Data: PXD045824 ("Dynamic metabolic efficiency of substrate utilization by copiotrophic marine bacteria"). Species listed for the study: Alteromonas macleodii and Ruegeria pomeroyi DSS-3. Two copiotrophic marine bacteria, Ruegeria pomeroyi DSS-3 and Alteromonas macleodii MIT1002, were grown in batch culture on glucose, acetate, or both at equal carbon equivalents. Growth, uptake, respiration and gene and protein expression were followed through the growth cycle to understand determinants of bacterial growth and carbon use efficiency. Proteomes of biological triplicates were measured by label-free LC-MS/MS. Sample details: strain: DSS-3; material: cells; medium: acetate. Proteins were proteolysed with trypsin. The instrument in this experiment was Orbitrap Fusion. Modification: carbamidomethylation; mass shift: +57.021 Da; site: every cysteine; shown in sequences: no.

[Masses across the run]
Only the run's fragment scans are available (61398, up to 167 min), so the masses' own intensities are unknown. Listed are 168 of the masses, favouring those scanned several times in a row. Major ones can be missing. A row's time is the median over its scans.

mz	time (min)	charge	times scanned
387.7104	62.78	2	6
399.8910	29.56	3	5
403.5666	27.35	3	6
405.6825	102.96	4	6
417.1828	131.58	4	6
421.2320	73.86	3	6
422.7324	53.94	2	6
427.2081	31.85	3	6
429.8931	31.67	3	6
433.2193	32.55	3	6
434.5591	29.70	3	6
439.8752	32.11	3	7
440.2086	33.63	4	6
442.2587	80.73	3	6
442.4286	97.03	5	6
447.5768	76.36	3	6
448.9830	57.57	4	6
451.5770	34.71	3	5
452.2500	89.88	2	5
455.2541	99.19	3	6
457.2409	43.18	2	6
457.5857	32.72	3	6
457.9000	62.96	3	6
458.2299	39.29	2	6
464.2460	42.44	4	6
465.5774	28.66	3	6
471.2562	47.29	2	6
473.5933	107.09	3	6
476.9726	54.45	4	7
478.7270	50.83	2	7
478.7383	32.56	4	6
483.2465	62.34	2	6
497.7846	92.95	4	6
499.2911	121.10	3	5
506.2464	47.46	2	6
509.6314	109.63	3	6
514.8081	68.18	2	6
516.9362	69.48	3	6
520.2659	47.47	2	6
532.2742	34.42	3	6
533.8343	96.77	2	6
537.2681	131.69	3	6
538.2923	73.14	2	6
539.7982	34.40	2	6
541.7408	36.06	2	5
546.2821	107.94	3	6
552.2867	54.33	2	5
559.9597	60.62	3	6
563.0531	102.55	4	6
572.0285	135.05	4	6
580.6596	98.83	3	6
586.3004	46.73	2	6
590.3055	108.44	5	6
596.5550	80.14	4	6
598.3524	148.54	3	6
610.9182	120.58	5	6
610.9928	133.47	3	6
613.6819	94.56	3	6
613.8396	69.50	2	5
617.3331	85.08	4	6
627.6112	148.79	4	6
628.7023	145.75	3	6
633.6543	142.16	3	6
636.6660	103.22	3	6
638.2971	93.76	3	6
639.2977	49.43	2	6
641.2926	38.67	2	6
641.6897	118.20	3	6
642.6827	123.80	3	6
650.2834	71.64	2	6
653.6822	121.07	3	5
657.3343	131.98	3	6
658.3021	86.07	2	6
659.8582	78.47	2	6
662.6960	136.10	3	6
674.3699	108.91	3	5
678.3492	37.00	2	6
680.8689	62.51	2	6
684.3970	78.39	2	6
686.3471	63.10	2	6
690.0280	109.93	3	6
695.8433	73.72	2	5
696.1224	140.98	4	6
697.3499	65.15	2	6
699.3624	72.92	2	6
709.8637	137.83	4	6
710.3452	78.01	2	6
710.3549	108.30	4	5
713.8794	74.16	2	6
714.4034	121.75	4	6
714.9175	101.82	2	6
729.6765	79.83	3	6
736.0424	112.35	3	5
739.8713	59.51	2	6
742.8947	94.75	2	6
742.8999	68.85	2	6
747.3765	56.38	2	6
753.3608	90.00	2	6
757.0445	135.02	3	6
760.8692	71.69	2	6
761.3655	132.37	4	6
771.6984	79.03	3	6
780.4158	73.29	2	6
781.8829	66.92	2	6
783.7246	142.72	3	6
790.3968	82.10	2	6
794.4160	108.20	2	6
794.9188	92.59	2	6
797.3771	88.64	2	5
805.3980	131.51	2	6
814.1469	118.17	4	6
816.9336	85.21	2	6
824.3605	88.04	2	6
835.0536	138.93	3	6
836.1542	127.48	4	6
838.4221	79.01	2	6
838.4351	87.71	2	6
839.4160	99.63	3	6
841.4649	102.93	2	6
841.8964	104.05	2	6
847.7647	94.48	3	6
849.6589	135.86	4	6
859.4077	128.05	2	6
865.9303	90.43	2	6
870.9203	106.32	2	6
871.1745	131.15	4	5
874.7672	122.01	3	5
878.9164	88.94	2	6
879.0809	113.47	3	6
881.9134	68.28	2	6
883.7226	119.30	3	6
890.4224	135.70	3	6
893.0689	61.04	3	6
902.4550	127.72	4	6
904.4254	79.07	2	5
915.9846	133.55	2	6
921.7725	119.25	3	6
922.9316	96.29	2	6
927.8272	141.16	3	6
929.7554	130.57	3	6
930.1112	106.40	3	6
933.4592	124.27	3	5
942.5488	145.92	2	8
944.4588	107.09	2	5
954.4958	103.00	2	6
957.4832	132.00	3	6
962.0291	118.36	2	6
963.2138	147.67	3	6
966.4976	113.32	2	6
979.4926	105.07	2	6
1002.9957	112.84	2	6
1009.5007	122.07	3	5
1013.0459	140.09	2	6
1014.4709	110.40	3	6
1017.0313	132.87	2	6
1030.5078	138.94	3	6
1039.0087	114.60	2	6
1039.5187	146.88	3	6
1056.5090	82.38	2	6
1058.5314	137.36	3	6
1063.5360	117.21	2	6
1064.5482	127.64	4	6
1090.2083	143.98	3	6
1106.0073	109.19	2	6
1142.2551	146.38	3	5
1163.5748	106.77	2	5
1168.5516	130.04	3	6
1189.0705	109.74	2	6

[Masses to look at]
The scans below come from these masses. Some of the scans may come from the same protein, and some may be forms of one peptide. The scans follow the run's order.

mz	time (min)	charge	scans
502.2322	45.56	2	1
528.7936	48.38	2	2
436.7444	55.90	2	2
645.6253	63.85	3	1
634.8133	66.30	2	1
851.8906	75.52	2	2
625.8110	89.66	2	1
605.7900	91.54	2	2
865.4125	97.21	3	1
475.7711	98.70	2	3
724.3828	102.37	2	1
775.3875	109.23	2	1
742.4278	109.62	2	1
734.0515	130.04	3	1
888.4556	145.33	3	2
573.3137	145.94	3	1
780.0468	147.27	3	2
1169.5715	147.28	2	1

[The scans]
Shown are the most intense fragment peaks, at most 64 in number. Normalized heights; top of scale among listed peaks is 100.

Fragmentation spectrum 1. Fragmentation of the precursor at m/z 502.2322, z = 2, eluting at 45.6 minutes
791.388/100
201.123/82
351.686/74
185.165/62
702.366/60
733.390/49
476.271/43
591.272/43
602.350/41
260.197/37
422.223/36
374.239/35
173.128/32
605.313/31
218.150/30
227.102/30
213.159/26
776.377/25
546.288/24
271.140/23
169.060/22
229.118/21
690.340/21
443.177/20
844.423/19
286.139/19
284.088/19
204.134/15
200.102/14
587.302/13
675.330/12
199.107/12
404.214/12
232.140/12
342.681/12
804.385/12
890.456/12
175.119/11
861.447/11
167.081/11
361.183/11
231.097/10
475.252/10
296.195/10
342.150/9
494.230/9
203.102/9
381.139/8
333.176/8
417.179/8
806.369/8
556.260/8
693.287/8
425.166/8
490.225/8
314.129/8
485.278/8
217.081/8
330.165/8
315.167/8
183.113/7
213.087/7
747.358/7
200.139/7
Leading candidate: EGDPESELK
P(correct): 99%
Interpreted peaks: 351.686: y6^2+ | 702.366: y6 | 476.271: y4 | 260.197: y2 | 605.313: y5 | 169.060: b2-H2O | 443.177: int PESE | 284.088: b3-H2O | 587.302: y5-H2O | 342.681: y6-H2O^2+ | 381.139: b4-H2O | 556.260: int PESEL | 330.165: int SEL
Looks chimeric with: IVTVTEEGR (2+), giving 175.119: y1 | 213.159: b2 | 232.140: y2 | 361.183: y3 | 490.225: y4 | 591.272: y5 | 690.340: y6 | 791.388: y7 | 890.456: y8

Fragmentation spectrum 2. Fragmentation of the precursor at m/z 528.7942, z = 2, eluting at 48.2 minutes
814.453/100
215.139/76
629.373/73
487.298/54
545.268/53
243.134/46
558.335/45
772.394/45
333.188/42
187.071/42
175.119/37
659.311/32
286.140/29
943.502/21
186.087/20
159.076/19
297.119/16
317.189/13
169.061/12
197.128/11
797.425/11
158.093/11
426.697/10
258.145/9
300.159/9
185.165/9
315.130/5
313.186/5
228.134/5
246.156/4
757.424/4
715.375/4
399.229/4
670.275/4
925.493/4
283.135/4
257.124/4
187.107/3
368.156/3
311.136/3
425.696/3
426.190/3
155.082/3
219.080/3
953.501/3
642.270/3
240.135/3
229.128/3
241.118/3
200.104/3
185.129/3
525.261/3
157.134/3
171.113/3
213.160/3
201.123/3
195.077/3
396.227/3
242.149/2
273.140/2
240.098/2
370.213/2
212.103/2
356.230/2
Leading candidate: LEGQAAGLAAR
P(correct): 99%
Interpreted peaks: 814.453: y9 | 215.139: a2 | 629.373: y7 | 487.298: y5 | 243.134: b2 | 558.335: y6 | 175.119: y1 | 943.502: y10 | 186.087: int GQ | 297.119: int EGQ-H2O | 317.189: y3 | 797.425: y9-NH3 | 158.093: y1-NH3 | 300.159: b3 | 315.130: int EGQ | 313.186: int AAGL | 246.156: y2 | 757.424: y8 | 925.493: y10-H2O | 257.124: int GQA | 229.128: y2-NH3 | 200.104: int QA | 185.129: int LA | 157.134: int LA-CO | 171.113: int GL | 242.149: int AGL
Looks chimeric with: DAVLNPDGTR (2+), giving 187.071: b2 | 286.140: b3 | 333.188: y3 | 545.268: y5 | 659.311: y6 | 772.394: y7

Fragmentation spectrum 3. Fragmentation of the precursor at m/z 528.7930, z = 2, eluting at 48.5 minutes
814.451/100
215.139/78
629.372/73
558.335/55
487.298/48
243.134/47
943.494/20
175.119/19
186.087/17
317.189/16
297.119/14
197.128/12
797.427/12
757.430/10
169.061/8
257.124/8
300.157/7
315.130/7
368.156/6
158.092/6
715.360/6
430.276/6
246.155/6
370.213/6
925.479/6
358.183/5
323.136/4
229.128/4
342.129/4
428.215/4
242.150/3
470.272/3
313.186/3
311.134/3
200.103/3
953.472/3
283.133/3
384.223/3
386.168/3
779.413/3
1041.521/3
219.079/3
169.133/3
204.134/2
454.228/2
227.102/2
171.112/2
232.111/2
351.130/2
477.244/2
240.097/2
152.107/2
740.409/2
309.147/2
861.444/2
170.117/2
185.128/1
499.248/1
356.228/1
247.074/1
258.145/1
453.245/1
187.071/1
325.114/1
Same precursor as scan 2 and at about the same time. The peaks in common include that scan's y2, y3, y5, y6, y7, y8, y9 and y10.
Leading candidate: LEGQAAGLAAR
P(correct): 99%
Interpreted peaks: 814.451: y9 | 215.139: a2 | 629.372: y7 | 558.335: y6 | 487.298: y5 | 243.134: b2 | 943.494: y10 | 175.119: y1 | 186.087: int GQ | 317.189: y3 | 297.119: int EGQ-H2O | 797.427: y9-NH3 | 757.430: y8 | 169.061: int EG-H2O | 257.124: int GQA | 300.157: b3 | 315.130: int EGQ | 158.092: y1-NH3 | 430.276: y4 | 246.155: y2 | 925.479: y10-H2O | 229.128: y2-NH3 | 428.215: b4 | 242.150: int AGL | 470.272: y5-NH3 | 313.186: int AAGL | 200.103: int QA | 386.168: int EGQA | 171.112: int GL | 740.409: y8-NH3 | 185.128: int LA | 499.248: b5 | 187.071: int EG

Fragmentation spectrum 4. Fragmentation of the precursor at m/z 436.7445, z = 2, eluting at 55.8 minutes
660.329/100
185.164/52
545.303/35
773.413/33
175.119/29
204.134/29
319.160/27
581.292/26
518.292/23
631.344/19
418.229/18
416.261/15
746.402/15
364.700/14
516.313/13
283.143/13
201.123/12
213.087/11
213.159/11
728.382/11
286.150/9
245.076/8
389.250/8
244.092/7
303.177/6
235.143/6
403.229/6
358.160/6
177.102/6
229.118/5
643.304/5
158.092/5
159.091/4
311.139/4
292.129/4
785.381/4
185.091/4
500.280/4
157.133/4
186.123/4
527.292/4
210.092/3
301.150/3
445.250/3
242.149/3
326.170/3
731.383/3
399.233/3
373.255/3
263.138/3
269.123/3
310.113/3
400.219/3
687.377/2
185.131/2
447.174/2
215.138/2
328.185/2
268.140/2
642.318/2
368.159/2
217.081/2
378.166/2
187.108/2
Leading candidate: VLDELQR
P(correct): 98%
Interpreted peaks: 660.329: y5 | 185.164: a2 | 545.303: y4 | 773.413: y6 | 175.119: y1 | 416.261: y3 | 201.123: int LD-CO | 213.159: b2 | 286.150: y2-NH3 | 245.076: int DE | 303.177: y2 | 358.160: int LDE | 229.118: int LD | 643.304: y5-NH3 | 158.092: y1-NH3 | 527.292: y4-H2O | 242.149: int LQ | 399.233: y3-NH3 | 328.185: b3 | 642.318: y5-H2O | 217.081: int DE-CO
Looks chimeric with: SGFYVDGK (2+), giving 204.134: y2 | 292.129: b3 | 319.160: y3 | 418.229: y4 | 581.292: y5 | 785.381: y7

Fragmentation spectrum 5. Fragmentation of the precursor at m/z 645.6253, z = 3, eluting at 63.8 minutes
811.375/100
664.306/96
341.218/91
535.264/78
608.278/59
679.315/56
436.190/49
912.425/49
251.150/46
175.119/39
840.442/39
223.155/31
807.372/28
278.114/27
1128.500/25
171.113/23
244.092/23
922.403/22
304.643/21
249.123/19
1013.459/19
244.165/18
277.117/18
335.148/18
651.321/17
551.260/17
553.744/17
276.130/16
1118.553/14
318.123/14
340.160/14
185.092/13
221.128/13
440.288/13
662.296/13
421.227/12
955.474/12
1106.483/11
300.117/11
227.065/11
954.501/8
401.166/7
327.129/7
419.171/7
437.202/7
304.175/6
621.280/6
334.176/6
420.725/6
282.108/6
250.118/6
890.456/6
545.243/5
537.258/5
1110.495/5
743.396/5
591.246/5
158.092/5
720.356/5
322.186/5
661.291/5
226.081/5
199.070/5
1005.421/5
Leading candidate: HLANDGAQDTTFEVTCR
P(correct): 99%
Interpreted peaks: 811.375: y6 | 664.306: y5 | 535.264: y4 | 608.278: b6 | 679.315: b7 | 436.190: y3 | 912.425: y7 | 251.150: b2 | 175.119: y1 | 223.155: a2 | 807.372: b8 | 1128.500: y9 | 244.092: int QD | 922.403: b9 | 304.643: b6^2+ | 249.123: int TF | 1013.459: y8 | 277.117: int FE | 335.148: y2 | 651.321: a7 | 551.260: b5 | 553.744: b11-H2O^2+ | 276.130: b5^2+ | 318.123: y2-NH3 | 340.160: b7^2+ | 221.128: int TF-CO | 662.296: b7-NH3 | 1106.483: b11-H2O | 419.171: y3-NH3 | 304.175: b3-H2O | 1110.495: y9-H2O | 591.246: b6-NH3 | 158.092: y1-NH3 | 322.186: b3
Looks chimeric with: AVYNPTSDVPPK (2+), giving 171.113: b2 | 244.165: y2 | 334.176: b3 | 341.218: y3 | 440.288: y4 | 743.396: y7 | 840.442: y8

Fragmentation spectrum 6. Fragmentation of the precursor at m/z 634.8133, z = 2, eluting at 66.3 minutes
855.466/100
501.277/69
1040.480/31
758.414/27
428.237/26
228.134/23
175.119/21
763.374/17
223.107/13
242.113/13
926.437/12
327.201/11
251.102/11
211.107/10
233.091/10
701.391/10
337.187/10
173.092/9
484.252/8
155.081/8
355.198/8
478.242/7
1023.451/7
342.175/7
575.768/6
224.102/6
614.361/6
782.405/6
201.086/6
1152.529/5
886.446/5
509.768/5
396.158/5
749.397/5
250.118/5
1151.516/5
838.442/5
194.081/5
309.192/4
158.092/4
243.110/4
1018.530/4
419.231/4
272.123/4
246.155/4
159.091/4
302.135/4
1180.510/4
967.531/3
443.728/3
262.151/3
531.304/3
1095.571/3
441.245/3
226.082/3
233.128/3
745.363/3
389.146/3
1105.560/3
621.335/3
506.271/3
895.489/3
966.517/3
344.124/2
Leading candidate: YSYPGSIPASAR
P(correct): 90%
Interpreted peaks: 855.466: y9 | 501.277: y5 | 758.414: y8 | 428.237: y9^2+ | 175.119: y1 | 223.107: a2 | 242.113: int PGS | 251.102: b2 | 233.091: b2-H2O | 701.391: y7 | 484.252: y5-NH3 | 155.081: int PG | 355.198: int PGSI | 224.102: int PGS-H2O | 614.361: y6 | 509.768: y10^2+ | 396.158: b3-H2O | 838.442: y9-NH3 | 158.092: y1-NH3 | 1018.530: y10 | 419.231: y9-H2O^2+ | 246.155: y2 | 1105.560: y11

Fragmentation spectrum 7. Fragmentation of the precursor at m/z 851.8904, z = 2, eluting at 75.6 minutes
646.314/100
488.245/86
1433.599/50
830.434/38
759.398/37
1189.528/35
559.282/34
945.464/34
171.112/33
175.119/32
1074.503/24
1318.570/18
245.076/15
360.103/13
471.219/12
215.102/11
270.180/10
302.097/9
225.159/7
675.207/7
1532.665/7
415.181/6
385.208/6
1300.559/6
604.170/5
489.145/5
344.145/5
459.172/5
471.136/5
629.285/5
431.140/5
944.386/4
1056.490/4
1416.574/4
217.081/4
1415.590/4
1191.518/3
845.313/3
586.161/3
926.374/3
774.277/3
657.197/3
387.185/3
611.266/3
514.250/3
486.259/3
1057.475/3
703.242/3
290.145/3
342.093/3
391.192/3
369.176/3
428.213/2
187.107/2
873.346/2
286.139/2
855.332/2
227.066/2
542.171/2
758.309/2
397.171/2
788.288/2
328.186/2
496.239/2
Leading candidate: GLVDEDEDAISAPTDR
P(correct): 99%
Interpreted peaks: 646.314: y6 | 488.245: y4 | 1433.599: y13 | 830.434: y8 | 759.398: y7 | 1189.528: y11 | 559.282: y5 | 945.464: y9 | 171.112: b2 | 175.119: y1 | 1074.503: y10 | 1318.570: y12 | 245.076: int DE | 360.103: int DED | 471.219: y4-NH3 | 215.102: int VD | 270.180: b3 | 1532.665: y14 | 385.208: b4 | 1300.559: y12-H2O | 489.145: int DEDE | 344.145: int VDE | 459.172: int VDED | 431.140: int DEDA | 944.386: b9 | 1056.490: y10-H2O | 1416.574: y13-NH3 | 217.081: int TD | 1415.590: y13-H2O | 926.374: b9-H2O | 387.185: int DAIS | 611.266: b6-H2O | 514.250: b5 | 1057.475: b10 | 290.145: y2 | 342.093: int DED-H2O | 391.192: y3 | 187.107: int VD-CO | 873.346: b8 | 855.332: b8-H2O | 227.066: int DE-H2O | 328.186: int LVD | 496.239: b5-H2O

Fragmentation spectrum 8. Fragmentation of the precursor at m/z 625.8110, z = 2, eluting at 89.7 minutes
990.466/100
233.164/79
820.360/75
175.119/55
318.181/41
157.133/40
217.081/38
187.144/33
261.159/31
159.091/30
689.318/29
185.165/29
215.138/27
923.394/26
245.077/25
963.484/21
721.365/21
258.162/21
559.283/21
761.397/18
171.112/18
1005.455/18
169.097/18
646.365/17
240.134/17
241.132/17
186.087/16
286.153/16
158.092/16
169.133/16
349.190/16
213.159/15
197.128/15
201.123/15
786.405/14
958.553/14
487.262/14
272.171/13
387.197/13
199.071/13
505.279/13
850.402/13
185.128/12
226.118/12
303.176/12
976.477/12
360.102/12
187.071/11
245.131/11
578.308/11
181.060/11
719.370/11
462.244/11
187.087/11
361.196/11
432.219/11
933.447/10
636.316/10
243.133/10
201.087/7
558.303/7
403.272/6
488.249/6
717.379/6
Leading candidate: FLGIMEQEAGR
P(correct): 99%
Interpreted peaks: 990.466: y9 | 233.164: a2 | 820.360: y7 | 175.119: y1 | 318.181: b3 | 261.159: b2 | 689.318: y6 | 286.153: y3-NH3 | 158.092: y1-NH3 | 303.176: y3 | 432.219: y4 | 933.447: y8
Looks chimeric with: WVLEYAPGSAR (2+), giving 487.262: y5 | 721.365: y7 | 850.402: y8 | 963.484: y9

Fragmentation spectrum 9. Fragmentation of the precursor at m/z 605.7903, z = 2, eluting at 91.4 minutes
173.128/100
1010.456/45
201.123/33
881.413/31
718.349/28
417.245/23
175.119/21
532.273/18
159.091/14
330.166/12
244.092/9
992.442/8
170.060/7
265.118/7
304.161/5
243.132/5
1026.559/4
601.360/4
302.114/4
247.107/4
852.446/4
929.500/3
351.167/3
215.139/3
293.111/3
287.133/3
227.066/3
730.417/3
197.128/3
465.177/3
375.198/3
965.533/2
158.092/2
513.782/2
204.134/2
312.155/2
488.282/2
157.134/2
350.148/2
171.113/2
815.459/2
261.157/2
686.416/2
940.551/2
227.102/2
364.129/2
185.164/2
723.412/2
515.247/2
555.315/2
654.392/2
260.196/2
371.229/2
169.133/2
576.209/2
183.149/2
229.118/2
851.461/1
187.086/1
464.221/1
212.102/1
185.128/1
Leading candidate: SIEYWDIER
P(correct): 99%
Interpreted peaks: 173.128: a2 | 1010.456: y7 | 201.123: b2 | 881.413: y6 | 718.349: y5 | 417.245: y3 | 175.119: y1 | 532.273: y4 | 159.091: imm(W) | 330.166: b3 | 992.442: y7-H2O | 265.118: int EY-CO | 304.161: y2 | 243.132: int IE | 302.114: int WD | 351.167: y5-NH3^2+ | 215.139: int IE-CO | 293.111: int EY | 287.133: y2-NH3 | 465.177: int YWD | 158.092: y1-NH3 | 312.155: b3-H2O | 350.148: int YW | 515.247: y4-NH3 | 229.118: int DI

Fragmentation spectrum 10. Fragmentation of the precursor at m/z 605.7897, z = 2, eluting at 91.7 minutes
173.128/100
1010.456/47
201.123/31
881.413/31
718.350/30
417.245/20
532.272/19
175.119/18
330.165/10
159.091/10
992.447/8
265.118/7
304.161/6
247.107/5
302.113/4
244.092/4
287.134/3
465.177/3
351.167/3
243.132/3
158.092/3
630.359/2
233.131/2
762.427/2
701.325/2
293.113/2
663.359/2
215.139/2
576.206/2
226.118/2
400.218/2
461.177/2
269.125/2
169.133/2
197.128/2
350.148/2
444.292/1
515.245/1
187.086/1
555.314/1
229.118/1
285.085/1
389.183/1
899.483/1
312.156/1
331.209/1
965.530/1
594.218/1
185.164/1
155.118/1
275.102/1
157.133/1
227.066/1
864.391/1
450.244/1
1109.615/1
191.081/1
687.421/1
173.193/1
The same precursor as scan 9 and at about the same time. Recurring here: that scan's b3, y1, y2, y3, y4, y5, y6 and y7.
Leading candidate: SIEYWDIER
P(correct): 99%
Interpreted peaks: 173.128: a2 | 1010.456: y7 | 201.123: b2 | 881.413: y6 | 718.350: y5 | 417.245: y3 | 532.272: y4 | 175.119: y1 | 330.165: b3 | 159.091: imm(W) | 992.447: y7-H2O | 265.118: int EY-CO | 304.161: y2 | 302.113: int WD | 287.134: y2-NH3 | 465.177: int YWD | 351.167: y5-NH3^2+ | 243.132: int IE | 158.092: y1-NH3 | 701.325: y5-NH3 | 293.113: int EY | 215.139: int IE-CO | 400.218: y3-NH3 | 350.148: int YW | 515.245: y4-NH3 | 229.118: int DI | 312.156: b3-H2O | 594.218: int EYWD | 275.102: int EY-H2O | 864.391: y6-NH3

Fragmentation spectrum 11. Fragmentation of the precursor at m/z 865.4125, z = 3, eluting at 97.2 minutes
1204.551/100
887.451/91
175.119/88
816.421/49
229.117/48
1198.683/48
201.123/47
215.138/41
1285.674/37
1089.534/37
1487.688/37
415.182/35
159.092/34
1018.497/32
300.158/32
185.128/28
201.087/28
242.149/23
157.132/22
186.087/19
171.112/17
Leading candidate: no peptide assigned
Seems to contain ions of: DLADIDAMAPSVTEGAR (2+), giving 175.119: y1 | 229.117: b2 | 300.158: b3 | 415.182: b4 | 816.421: y8 | 1018.497: y10 | 1089.534: y11

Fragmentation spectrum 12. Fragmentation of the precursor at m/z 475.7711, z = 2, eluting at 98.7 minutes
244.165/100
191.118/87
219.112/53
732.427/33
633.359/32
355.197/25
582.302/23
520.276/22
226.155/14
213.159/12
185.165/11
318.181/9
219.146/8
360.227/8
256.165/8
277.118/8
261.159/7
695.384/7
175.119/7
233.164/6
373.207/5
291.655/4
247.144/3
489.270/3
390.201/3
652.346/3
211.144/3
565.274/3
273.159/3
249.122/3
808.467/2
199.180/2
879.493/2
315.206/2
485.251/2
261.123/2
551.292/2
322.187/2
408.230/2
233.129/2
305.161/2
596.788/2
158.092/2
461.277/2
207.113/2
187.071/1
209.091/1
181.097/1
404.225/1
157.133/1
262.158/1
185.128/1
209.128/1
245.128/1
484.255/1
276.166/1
Leading candidate: AFVLFEPK
P(correct): 99%
Interpreted peaks: 244.165: y2 | 191.118: a2 | 219.112: b2 | 732.427: y6 | 633.359: y5 | 355.197: y3-H2O | 520.276: y4 | 226.155: y2-H2O | 213.159: int VL | 185.165: int VL-CO | 318.181: b3 | 360.227: int FVL | 277.118: int FE | 261.159: int LF | 233.164: int LF-CO | 373.207: y3 | 247.144: int FV | 489.270: int VLFE | 390.201: int LFE | 249.122: int FE-CO | 879.493: y7

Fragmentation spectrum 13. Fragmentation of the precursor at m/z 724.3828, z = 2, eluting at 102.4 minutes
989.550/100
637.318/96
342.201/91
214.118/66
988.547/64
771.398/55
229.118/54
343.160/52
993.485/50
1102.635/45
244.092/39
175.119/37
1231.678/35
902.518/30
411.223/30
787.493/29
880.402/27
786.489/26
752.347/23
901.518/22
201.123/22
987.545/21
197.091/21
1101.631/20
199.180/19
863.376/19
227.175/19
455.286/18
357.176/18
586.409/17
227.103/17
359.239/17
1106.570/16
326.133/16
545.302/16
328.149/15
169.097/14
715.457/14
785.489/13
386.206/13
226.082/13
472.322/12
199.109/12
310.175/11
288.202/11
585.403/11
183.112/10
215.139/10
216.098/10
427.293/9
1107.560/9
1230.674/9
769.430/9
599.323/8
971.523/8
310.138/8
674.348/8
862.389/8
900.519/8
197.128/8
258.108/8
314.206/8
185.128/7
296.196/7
Leading candidate: LDLLLQDPETYK
P(correct): 90%
Interpreted peaks: 637.318: y5 | 342.201: b3 | 229.118: b2 | 993.485: y8 | 411.223: y3 | 880.402: y7 | 752.347: y6 | 201.123: a2 | 863.376: y7-NH3 | 455.286: b4 | 357.176: int LQD | 1106.570: y9 | 328.149: int PET | 310.175: y2 | 427.293: a4 | 310.138: int PET-H2O | 862.389: y7-H2O | 314.206: a3
Looks chimeric with: LGYTGEDGYEISIPEGEAIR (3+), giving 175.119: y1 | 288.202: y2 | 359.239: y3 | 545.302: y5 | 674.348: y6 | 771.398: y7

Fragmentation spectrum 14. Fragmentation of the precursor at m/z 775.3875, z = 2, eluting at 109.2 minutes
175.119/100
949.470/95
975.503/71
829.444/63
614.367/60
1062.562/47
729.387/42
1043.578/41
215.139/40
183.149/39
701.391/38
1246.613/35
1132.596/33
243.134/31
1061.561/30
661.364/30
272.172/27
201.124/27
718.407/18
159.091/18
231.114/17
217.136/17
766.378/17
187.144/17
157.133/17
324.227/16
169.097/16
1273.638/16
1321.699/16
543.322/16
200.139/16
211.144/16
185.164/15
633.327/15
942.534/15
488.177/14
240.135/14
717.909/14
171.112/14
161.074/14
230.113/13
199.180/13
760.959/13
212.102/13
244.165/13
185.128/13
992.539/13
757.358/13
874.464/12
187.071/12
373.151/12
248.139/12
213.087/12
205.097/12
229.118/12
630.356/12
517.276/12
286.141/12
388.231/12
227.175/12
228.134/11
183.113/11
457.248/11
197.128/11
Leading candidate: QFDDTIQAIEAAAR with an M+1 precursor
P(correct): 99%
Interpreted peaks: 175.119: y1 | 829.444: y8 | 1043.578: y10 | 701.391: y7 | 766.378: p-NH3^2+ | 1273.638: y12 | 942.534: y9 | 488.177: b4-H2O | 373.151: b3-H2O | 248.139: a2 | 630.356: y6 | 517.276: y5 | 388.231: y4

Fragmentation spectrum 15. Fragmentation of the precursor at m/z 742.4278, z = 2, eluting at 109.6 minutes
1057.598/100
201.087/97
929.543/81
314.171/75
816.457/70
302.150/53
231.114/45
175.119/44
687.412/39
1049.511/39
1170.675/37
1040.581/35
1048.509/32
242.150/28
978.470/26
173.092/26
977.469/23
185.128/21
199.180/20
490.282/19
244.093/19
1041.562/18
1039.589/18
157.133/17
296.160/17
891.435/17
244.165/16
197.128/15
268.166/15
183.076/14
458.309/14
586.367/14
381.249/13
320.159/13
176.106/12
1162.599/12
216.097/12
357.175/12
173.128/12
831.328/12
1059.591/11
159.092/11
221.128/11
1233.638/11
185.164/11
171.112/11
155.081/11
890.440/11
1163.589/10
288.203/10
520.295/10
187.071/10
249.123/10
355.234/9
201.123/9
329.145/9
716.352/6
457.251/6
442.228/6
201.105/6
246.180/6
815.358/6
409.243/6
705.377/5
Leading candidate: EALIQLETQGLIR
P(correct): 99%
Interpreted peaks: 1057.598: y9 | 201.087: b2 | 929.543: y8 | 314.171: b3 | 816.457: y7 | 175.119: y1 | 687.412: y6 | 1170.675: y10 | 1040.581: y9-NH3 | 242.150: int IQ | 173.092: a2 | 185.128: int AL | 1039.589: y9-H2O | 157.133: int AL-CO | 296.160: b3-H2O | 183.076: b2-H2O | 458.309: y4 | 586.367: y5 | 171.112: int GL | 288.203: y2 | 520.295: y9-H2O^2+ | 355.234: int LIQ | 409.243: b4-H2O
Looks chimeric with: FTALASGEVDMLAR (2+), giving 249.123: b2 | 320.159: b3 | 490.282: y4 | 890.440: y8 | 977.469: y9 | 1048.509: y10

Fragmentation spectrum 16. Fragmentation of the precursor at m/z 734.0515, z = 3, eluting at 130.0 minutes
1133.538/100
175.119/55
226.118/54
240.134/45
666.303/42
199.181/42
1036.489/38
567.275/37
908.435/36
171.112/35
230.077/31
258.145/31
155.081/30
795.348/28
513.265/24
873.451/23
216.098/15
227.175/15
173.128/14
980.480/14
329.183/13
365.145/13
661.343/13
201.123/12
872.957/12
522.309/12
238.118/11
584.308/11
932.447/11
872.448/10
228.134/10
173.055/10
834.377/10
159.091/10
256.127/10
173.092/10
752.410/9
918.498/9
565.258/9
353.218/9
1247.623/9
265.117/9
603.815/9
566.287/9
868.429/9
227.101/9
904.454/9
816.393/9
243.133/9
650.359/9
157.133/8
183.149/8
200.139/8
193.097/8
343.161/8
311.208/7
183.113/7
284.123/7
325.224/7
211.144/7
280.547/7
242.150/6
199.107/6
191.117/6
Leading candidate: VASIPSASGLALPGAIETMMQR
P(correct): 90%
Interpreted peaks: 1133.538: y10 | 175.119: y1 | 226.118: int PGA | 240.134: b3-H2O | 666.303: y5 | 1036.489: y9 | 567.275: y10^2+ | 908.435: y7 | 171.112: b2 | 258.145: b3 | 155.081: int PG | 795.348: y6 | 513.265: int PSASGL | 216.098: int ASG | 173.128: int SI-CO | 329.183: int ASGL | 201.123: int SI | 238.118: int PSA-H2O | 256.127: int PSA | 565.258: y4 | 353.218: b4-H2O | 243.133: int IE | 183.149: int IP-CO | 343.161: int PSAS | 183.113: int SI-H2O | 211.144: int IP | 242.150: int GLA

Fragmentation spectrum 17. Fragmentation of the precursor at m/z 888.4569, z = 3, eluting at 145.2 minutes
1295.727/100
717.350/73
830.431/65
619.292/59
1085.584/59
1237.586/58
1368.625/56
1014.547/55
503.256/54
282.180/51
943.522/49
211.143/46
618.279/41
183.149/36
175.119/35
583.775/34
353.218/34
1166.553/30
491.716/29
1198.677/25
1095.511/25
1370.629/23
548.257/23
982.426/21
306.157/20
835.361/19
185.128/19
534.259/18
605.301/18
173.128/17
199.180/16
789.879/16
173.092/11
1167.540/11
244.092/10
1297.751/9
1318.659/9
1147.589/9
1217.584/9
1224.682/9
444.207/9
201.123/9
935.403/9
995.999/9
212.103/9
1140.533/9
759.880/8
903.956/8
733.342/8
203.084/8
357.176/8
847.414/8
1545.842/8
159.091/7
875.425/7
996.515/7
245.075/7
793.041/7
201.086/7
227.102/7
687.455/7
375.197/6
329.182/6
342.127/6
Leading candidate: PEDLNHEFLAAMPLAALLVDQAER
P(correct): 99%
Interpreted peaks: 1295.727: y12 | 717.350: y6 | 830.431: y7 | 619.292: b11^2+ | 1085.584: y10 | 1237.586: b11 | 1368.625: b12 | 1014.547: y9 | 503.256: y4 | 282.180: int PLA | 943.522: y8 | 211.143: int PL | 618.279: y5 | 183.149: int PL-CO | 175.119: y1 | 583.775: b10^2+ | 353.218: int PLAA | 1166.553: b10 | 491.716: b8^2+ | 1198.677: y11 | 1095.511: b9 | 548.257: b9^2+ | 982.426: b8 | 835.361: b7 | 185.128: int LA | 789.879: b14^2+ | 173.092: int AE-CO | 244.092: int DQ | 733.342: b13^2+ | 203.084: int AM | 245.075: int ED | 201.086: int AE | 227.102: b2 | 375.197: y3 | 342.127: b3

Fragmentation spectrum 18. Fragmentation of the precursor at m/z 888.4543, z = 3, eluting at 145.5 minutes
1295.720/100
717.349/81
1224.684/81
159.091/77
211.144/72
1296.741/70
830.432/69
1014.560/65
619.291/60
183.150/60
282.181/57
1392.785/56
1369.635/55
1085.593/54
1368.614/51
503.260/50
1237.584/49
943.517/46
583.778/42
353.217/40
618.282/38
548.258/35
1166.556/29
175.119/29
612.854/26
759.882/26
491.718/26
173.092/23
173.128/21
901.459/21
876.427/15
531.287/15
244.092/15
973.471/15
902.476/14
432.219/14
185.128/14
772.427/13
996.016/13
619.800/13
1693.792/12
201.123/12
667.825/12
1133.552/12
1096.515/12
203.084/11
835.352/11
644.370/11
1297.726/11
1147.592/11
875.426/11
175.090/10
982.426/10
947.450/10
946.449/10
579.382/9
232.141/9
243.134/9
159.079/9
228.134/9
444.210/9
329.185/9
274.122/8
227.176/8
The same precursor as scan 17 and at about the same time. The peaks in common include that scan's y4, y5, y6, y7, y8, y9, y10 and y12.
Leading candidate: PEDLNHEFLAAMPLAALLVDQAER
P(correct): 99%
Interpreted peaks: 1295.720: y12 | 717.349: y6 | 211.144: int PL | 830.432: y7 | 1014.560: y9 | 619.291: b11^2+ | 183.150: int PL-CO | 282.181: int PLA | 1085.593: y10 | 1368.614: b12 | 503.260: y4 | 1237.584: b11 | 943.517: y8 | 583.778: b10^2+ | 353.217: int PLAA | 618.282: y5 | 548.258: b9^2+ | 1166.556: b10 | 175.119: y1 | 491.718: b8^2+ | 244.092: int DQ | 185.128: int LA | 203.084: int AM | 835.352: b7 | 175.090: int AM-CO | 982.426: b8 | 579.382: int PLAALL | 228.134: int LN | 274.122: int AAM | 227.176: int LL

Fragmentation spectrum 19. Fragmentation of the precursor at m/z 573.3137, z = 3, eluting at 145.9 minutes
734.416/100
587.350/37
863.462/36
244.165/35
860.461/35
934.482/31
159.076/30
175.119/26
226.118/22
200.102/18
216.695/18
Leading candidate: AQFPQLVAEFADILR
P(correct): 90%
Interpreted peaks: 734.416: y6 | 587.350: y5 | 863.462: y7 | 175.119: y1 | 226.118: int PQ | 200.102: b2

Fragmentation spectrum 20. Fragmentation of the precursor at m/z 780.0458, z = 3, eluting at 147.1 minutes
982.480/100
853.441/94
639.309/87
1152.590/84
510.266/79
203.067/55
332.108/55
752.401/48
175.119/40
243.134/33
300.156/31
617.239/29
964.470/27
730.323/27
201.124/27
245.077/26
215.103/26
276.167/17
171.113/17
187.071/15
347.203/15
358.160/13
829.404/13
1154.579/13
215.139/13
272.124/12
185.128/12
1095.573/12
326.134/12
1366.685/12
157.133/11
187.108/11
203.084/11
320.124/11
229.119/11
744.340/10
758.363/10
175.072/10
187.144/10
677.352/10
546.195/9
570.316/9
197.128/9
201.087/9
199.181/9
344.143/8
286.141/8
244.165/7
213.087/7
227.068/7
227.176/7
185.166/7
Leading candidate: SDEVDALLEDVGIETLEYATR
P(correct): 99%
Interpreted peaks: 982.480: y8 | 853.441: y7 | 639.309: y5 | 1152.590: y10 | 510.266: y4 | 203.067: b2 | 332.108: b3 | 752.401: y6 | 175.119: y1 | 243.134: int LE | 300.156: int DAL | 617.239: b6 | 964.470: y8-H2O | 730.323: b7 | 201.124: int EV-CO | 245.077: int DE | 215.103: int VD | 276.167: y2 | 171.113: int GI | 187.071: int DA | 347.203: y3 | 358.160: int LED | 215.139: int TL | 272.124: int DVG | 185.128: int AL | 1095.573: y9 | 326.134: int DEV-H2O | 1366.685: y12 | 157.133: int AL-CO | 187.108: int VD-CO | 229.119: int EV | 175.072: a2 | 187.144: int TL-CO | 197.128: int TL-H2O | 199.181: int LL-CO | 344.143: int DEV | 286.141: int VDA | 227.068: int DE-H2O | 227.176: int LL

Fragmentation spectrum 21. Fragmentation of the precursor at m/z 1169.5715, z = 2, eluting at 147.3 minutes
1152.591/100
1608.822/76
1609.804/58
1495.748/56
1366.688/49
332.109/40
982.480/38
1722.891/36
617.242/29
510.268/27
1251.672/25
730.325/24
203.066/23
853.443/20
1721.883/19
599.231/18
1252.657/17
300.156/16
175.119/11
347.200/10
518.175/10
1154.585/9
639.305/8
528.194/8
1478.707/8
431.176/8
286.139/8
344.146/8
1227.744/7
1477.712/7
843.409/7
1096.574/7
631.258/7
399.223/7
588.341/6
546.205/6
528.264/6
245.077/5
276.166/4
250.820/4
Same neutral mass as scan 20, in a different charge state and at about the same time. The peaks in common include scan 20's y2, y3, y4, y5, y7, y8, y10 and y12.
Leading candidate: SDEVDALLEDVGIETLEYATR
P(correct): 99%
Interpreted peaks: 1152.591: y10 | 1608.822: y14 | 1366.688: y12 | 332.109: b3 | 982.480: y8 | 1722.891: y15 M+1 | 617.242: b6 | 510.268: y4 | 1251.672: y11 | 730.325: b7 | 203.066: b2 | 853.443: y7 | 1721.883: y15 | 599.231: b6-H2O | 300.156: int DAL | 175.119: y1 | 347.200: y3 | 639.305: y5 | 528.194: b5-H2O | 1478.707: y13-NH3 | 431.176: b4 | 286.139: int VDA | 344.146: int DEV | 1477.712: y13-H2O | 843.409: b8 | 399.223: int VDAL | 546.205: b5 | 245.077: int DE | 276.166: y2

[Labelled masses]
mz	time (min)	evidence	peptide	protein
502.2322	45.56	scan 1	EGDPESELK	DUF5655 domain-containing protein (Q5LS46)
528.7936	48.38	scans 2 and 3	LEGQAAGLAAR	Transcriptional regulator, GntR family (Q5LVE0)
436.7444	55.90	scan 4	VLDELQR	DUF5655 domain-containing protein (Q5LS46)
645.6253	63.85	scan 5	HLANDGAQDTTFEVTCR	histidine kinase (Q5LS23)
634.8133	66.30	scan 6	YSYPGSIPASAR	Transcriptional regulator, GntR family (Q5LVE0)
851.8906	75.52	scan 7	GLVDEDEDAISAPTDR	DUF5655 domain-containing protein (Q5LS46)
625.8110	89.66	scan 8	FLGIMEQEAGR	histidine kinase (Q5LS23)
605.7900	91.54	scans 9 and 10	SIEYWDIER	DUF5655 domain-containing protein (Q5LS46)
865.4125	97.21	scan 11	no label	-
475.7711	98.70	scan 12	AFVLFEPK	DUF5655 domain-containing protein (Q5LS46)
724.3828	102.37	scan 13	LDLLLQDPETYK	DUF5655 domain-containing protein (Q5LS46)
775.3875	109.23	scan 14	QFDDTIQAIEAAAR with an M+1 precursor	Transcriptional regulator, LysR family (Q5LNL1)
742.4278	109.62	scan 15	EALIQLETQGLIR	Transcriptional regulator, GntR family (Q5LVE0)
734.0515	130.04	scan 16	VASIPSASGLALPGAIETMMQR	Transcriptional regulator, LysR family (Q5LNL1)
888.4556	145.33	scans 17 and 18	PEDLNHEFLAAMPLAALLVDQAER	histidine kinase (Q5LS23)
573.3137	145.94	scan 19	AQFPQLVAEFADILR	Transcriptional regulator, LysR family (Q5LNL1)
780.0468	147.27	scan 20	SDEVDALLEDVGIETLEYATR	DUF5655 domain-containing protein (Q5LS46)
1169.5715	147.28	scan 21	SDEVDALLEDVGIETLEYATR	DUF5655 domain-containing protein (Q5LS46)

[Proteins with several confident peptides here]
- Scans 1, 4, 7, 9, 10, 12, 13, 20 and 21: 7 peptides of DUF5655 domain-containing protein (SPO1925, Q5LS46). These scans cover residues 54-65, 84-92, 147-169, 194-202, 227-234 and 238-258 of its 291 residues.
- Scans 2, 3, 6 and 15: 3 peptides of Transcriptional regulator, GntR family (SPO0762, Q5LVE0). These scans cover residues 45-57, 84-94 and 165-176 of its 216 residues.
- Scans 5, 8, 17 and 18: 3 peptides of histidine kinase (SPO1947, Q5LS23). These scans cover residues 2-25, 73-89 and 158-168 of its 348 residues.
- Scans 14, 16 and 19: 3 peptides of Transcriptional regulator, LysR family (SPO3192, Q5LNL1). These scans cover residues 74-87, 95-116 and 270-284 of its 290 residues.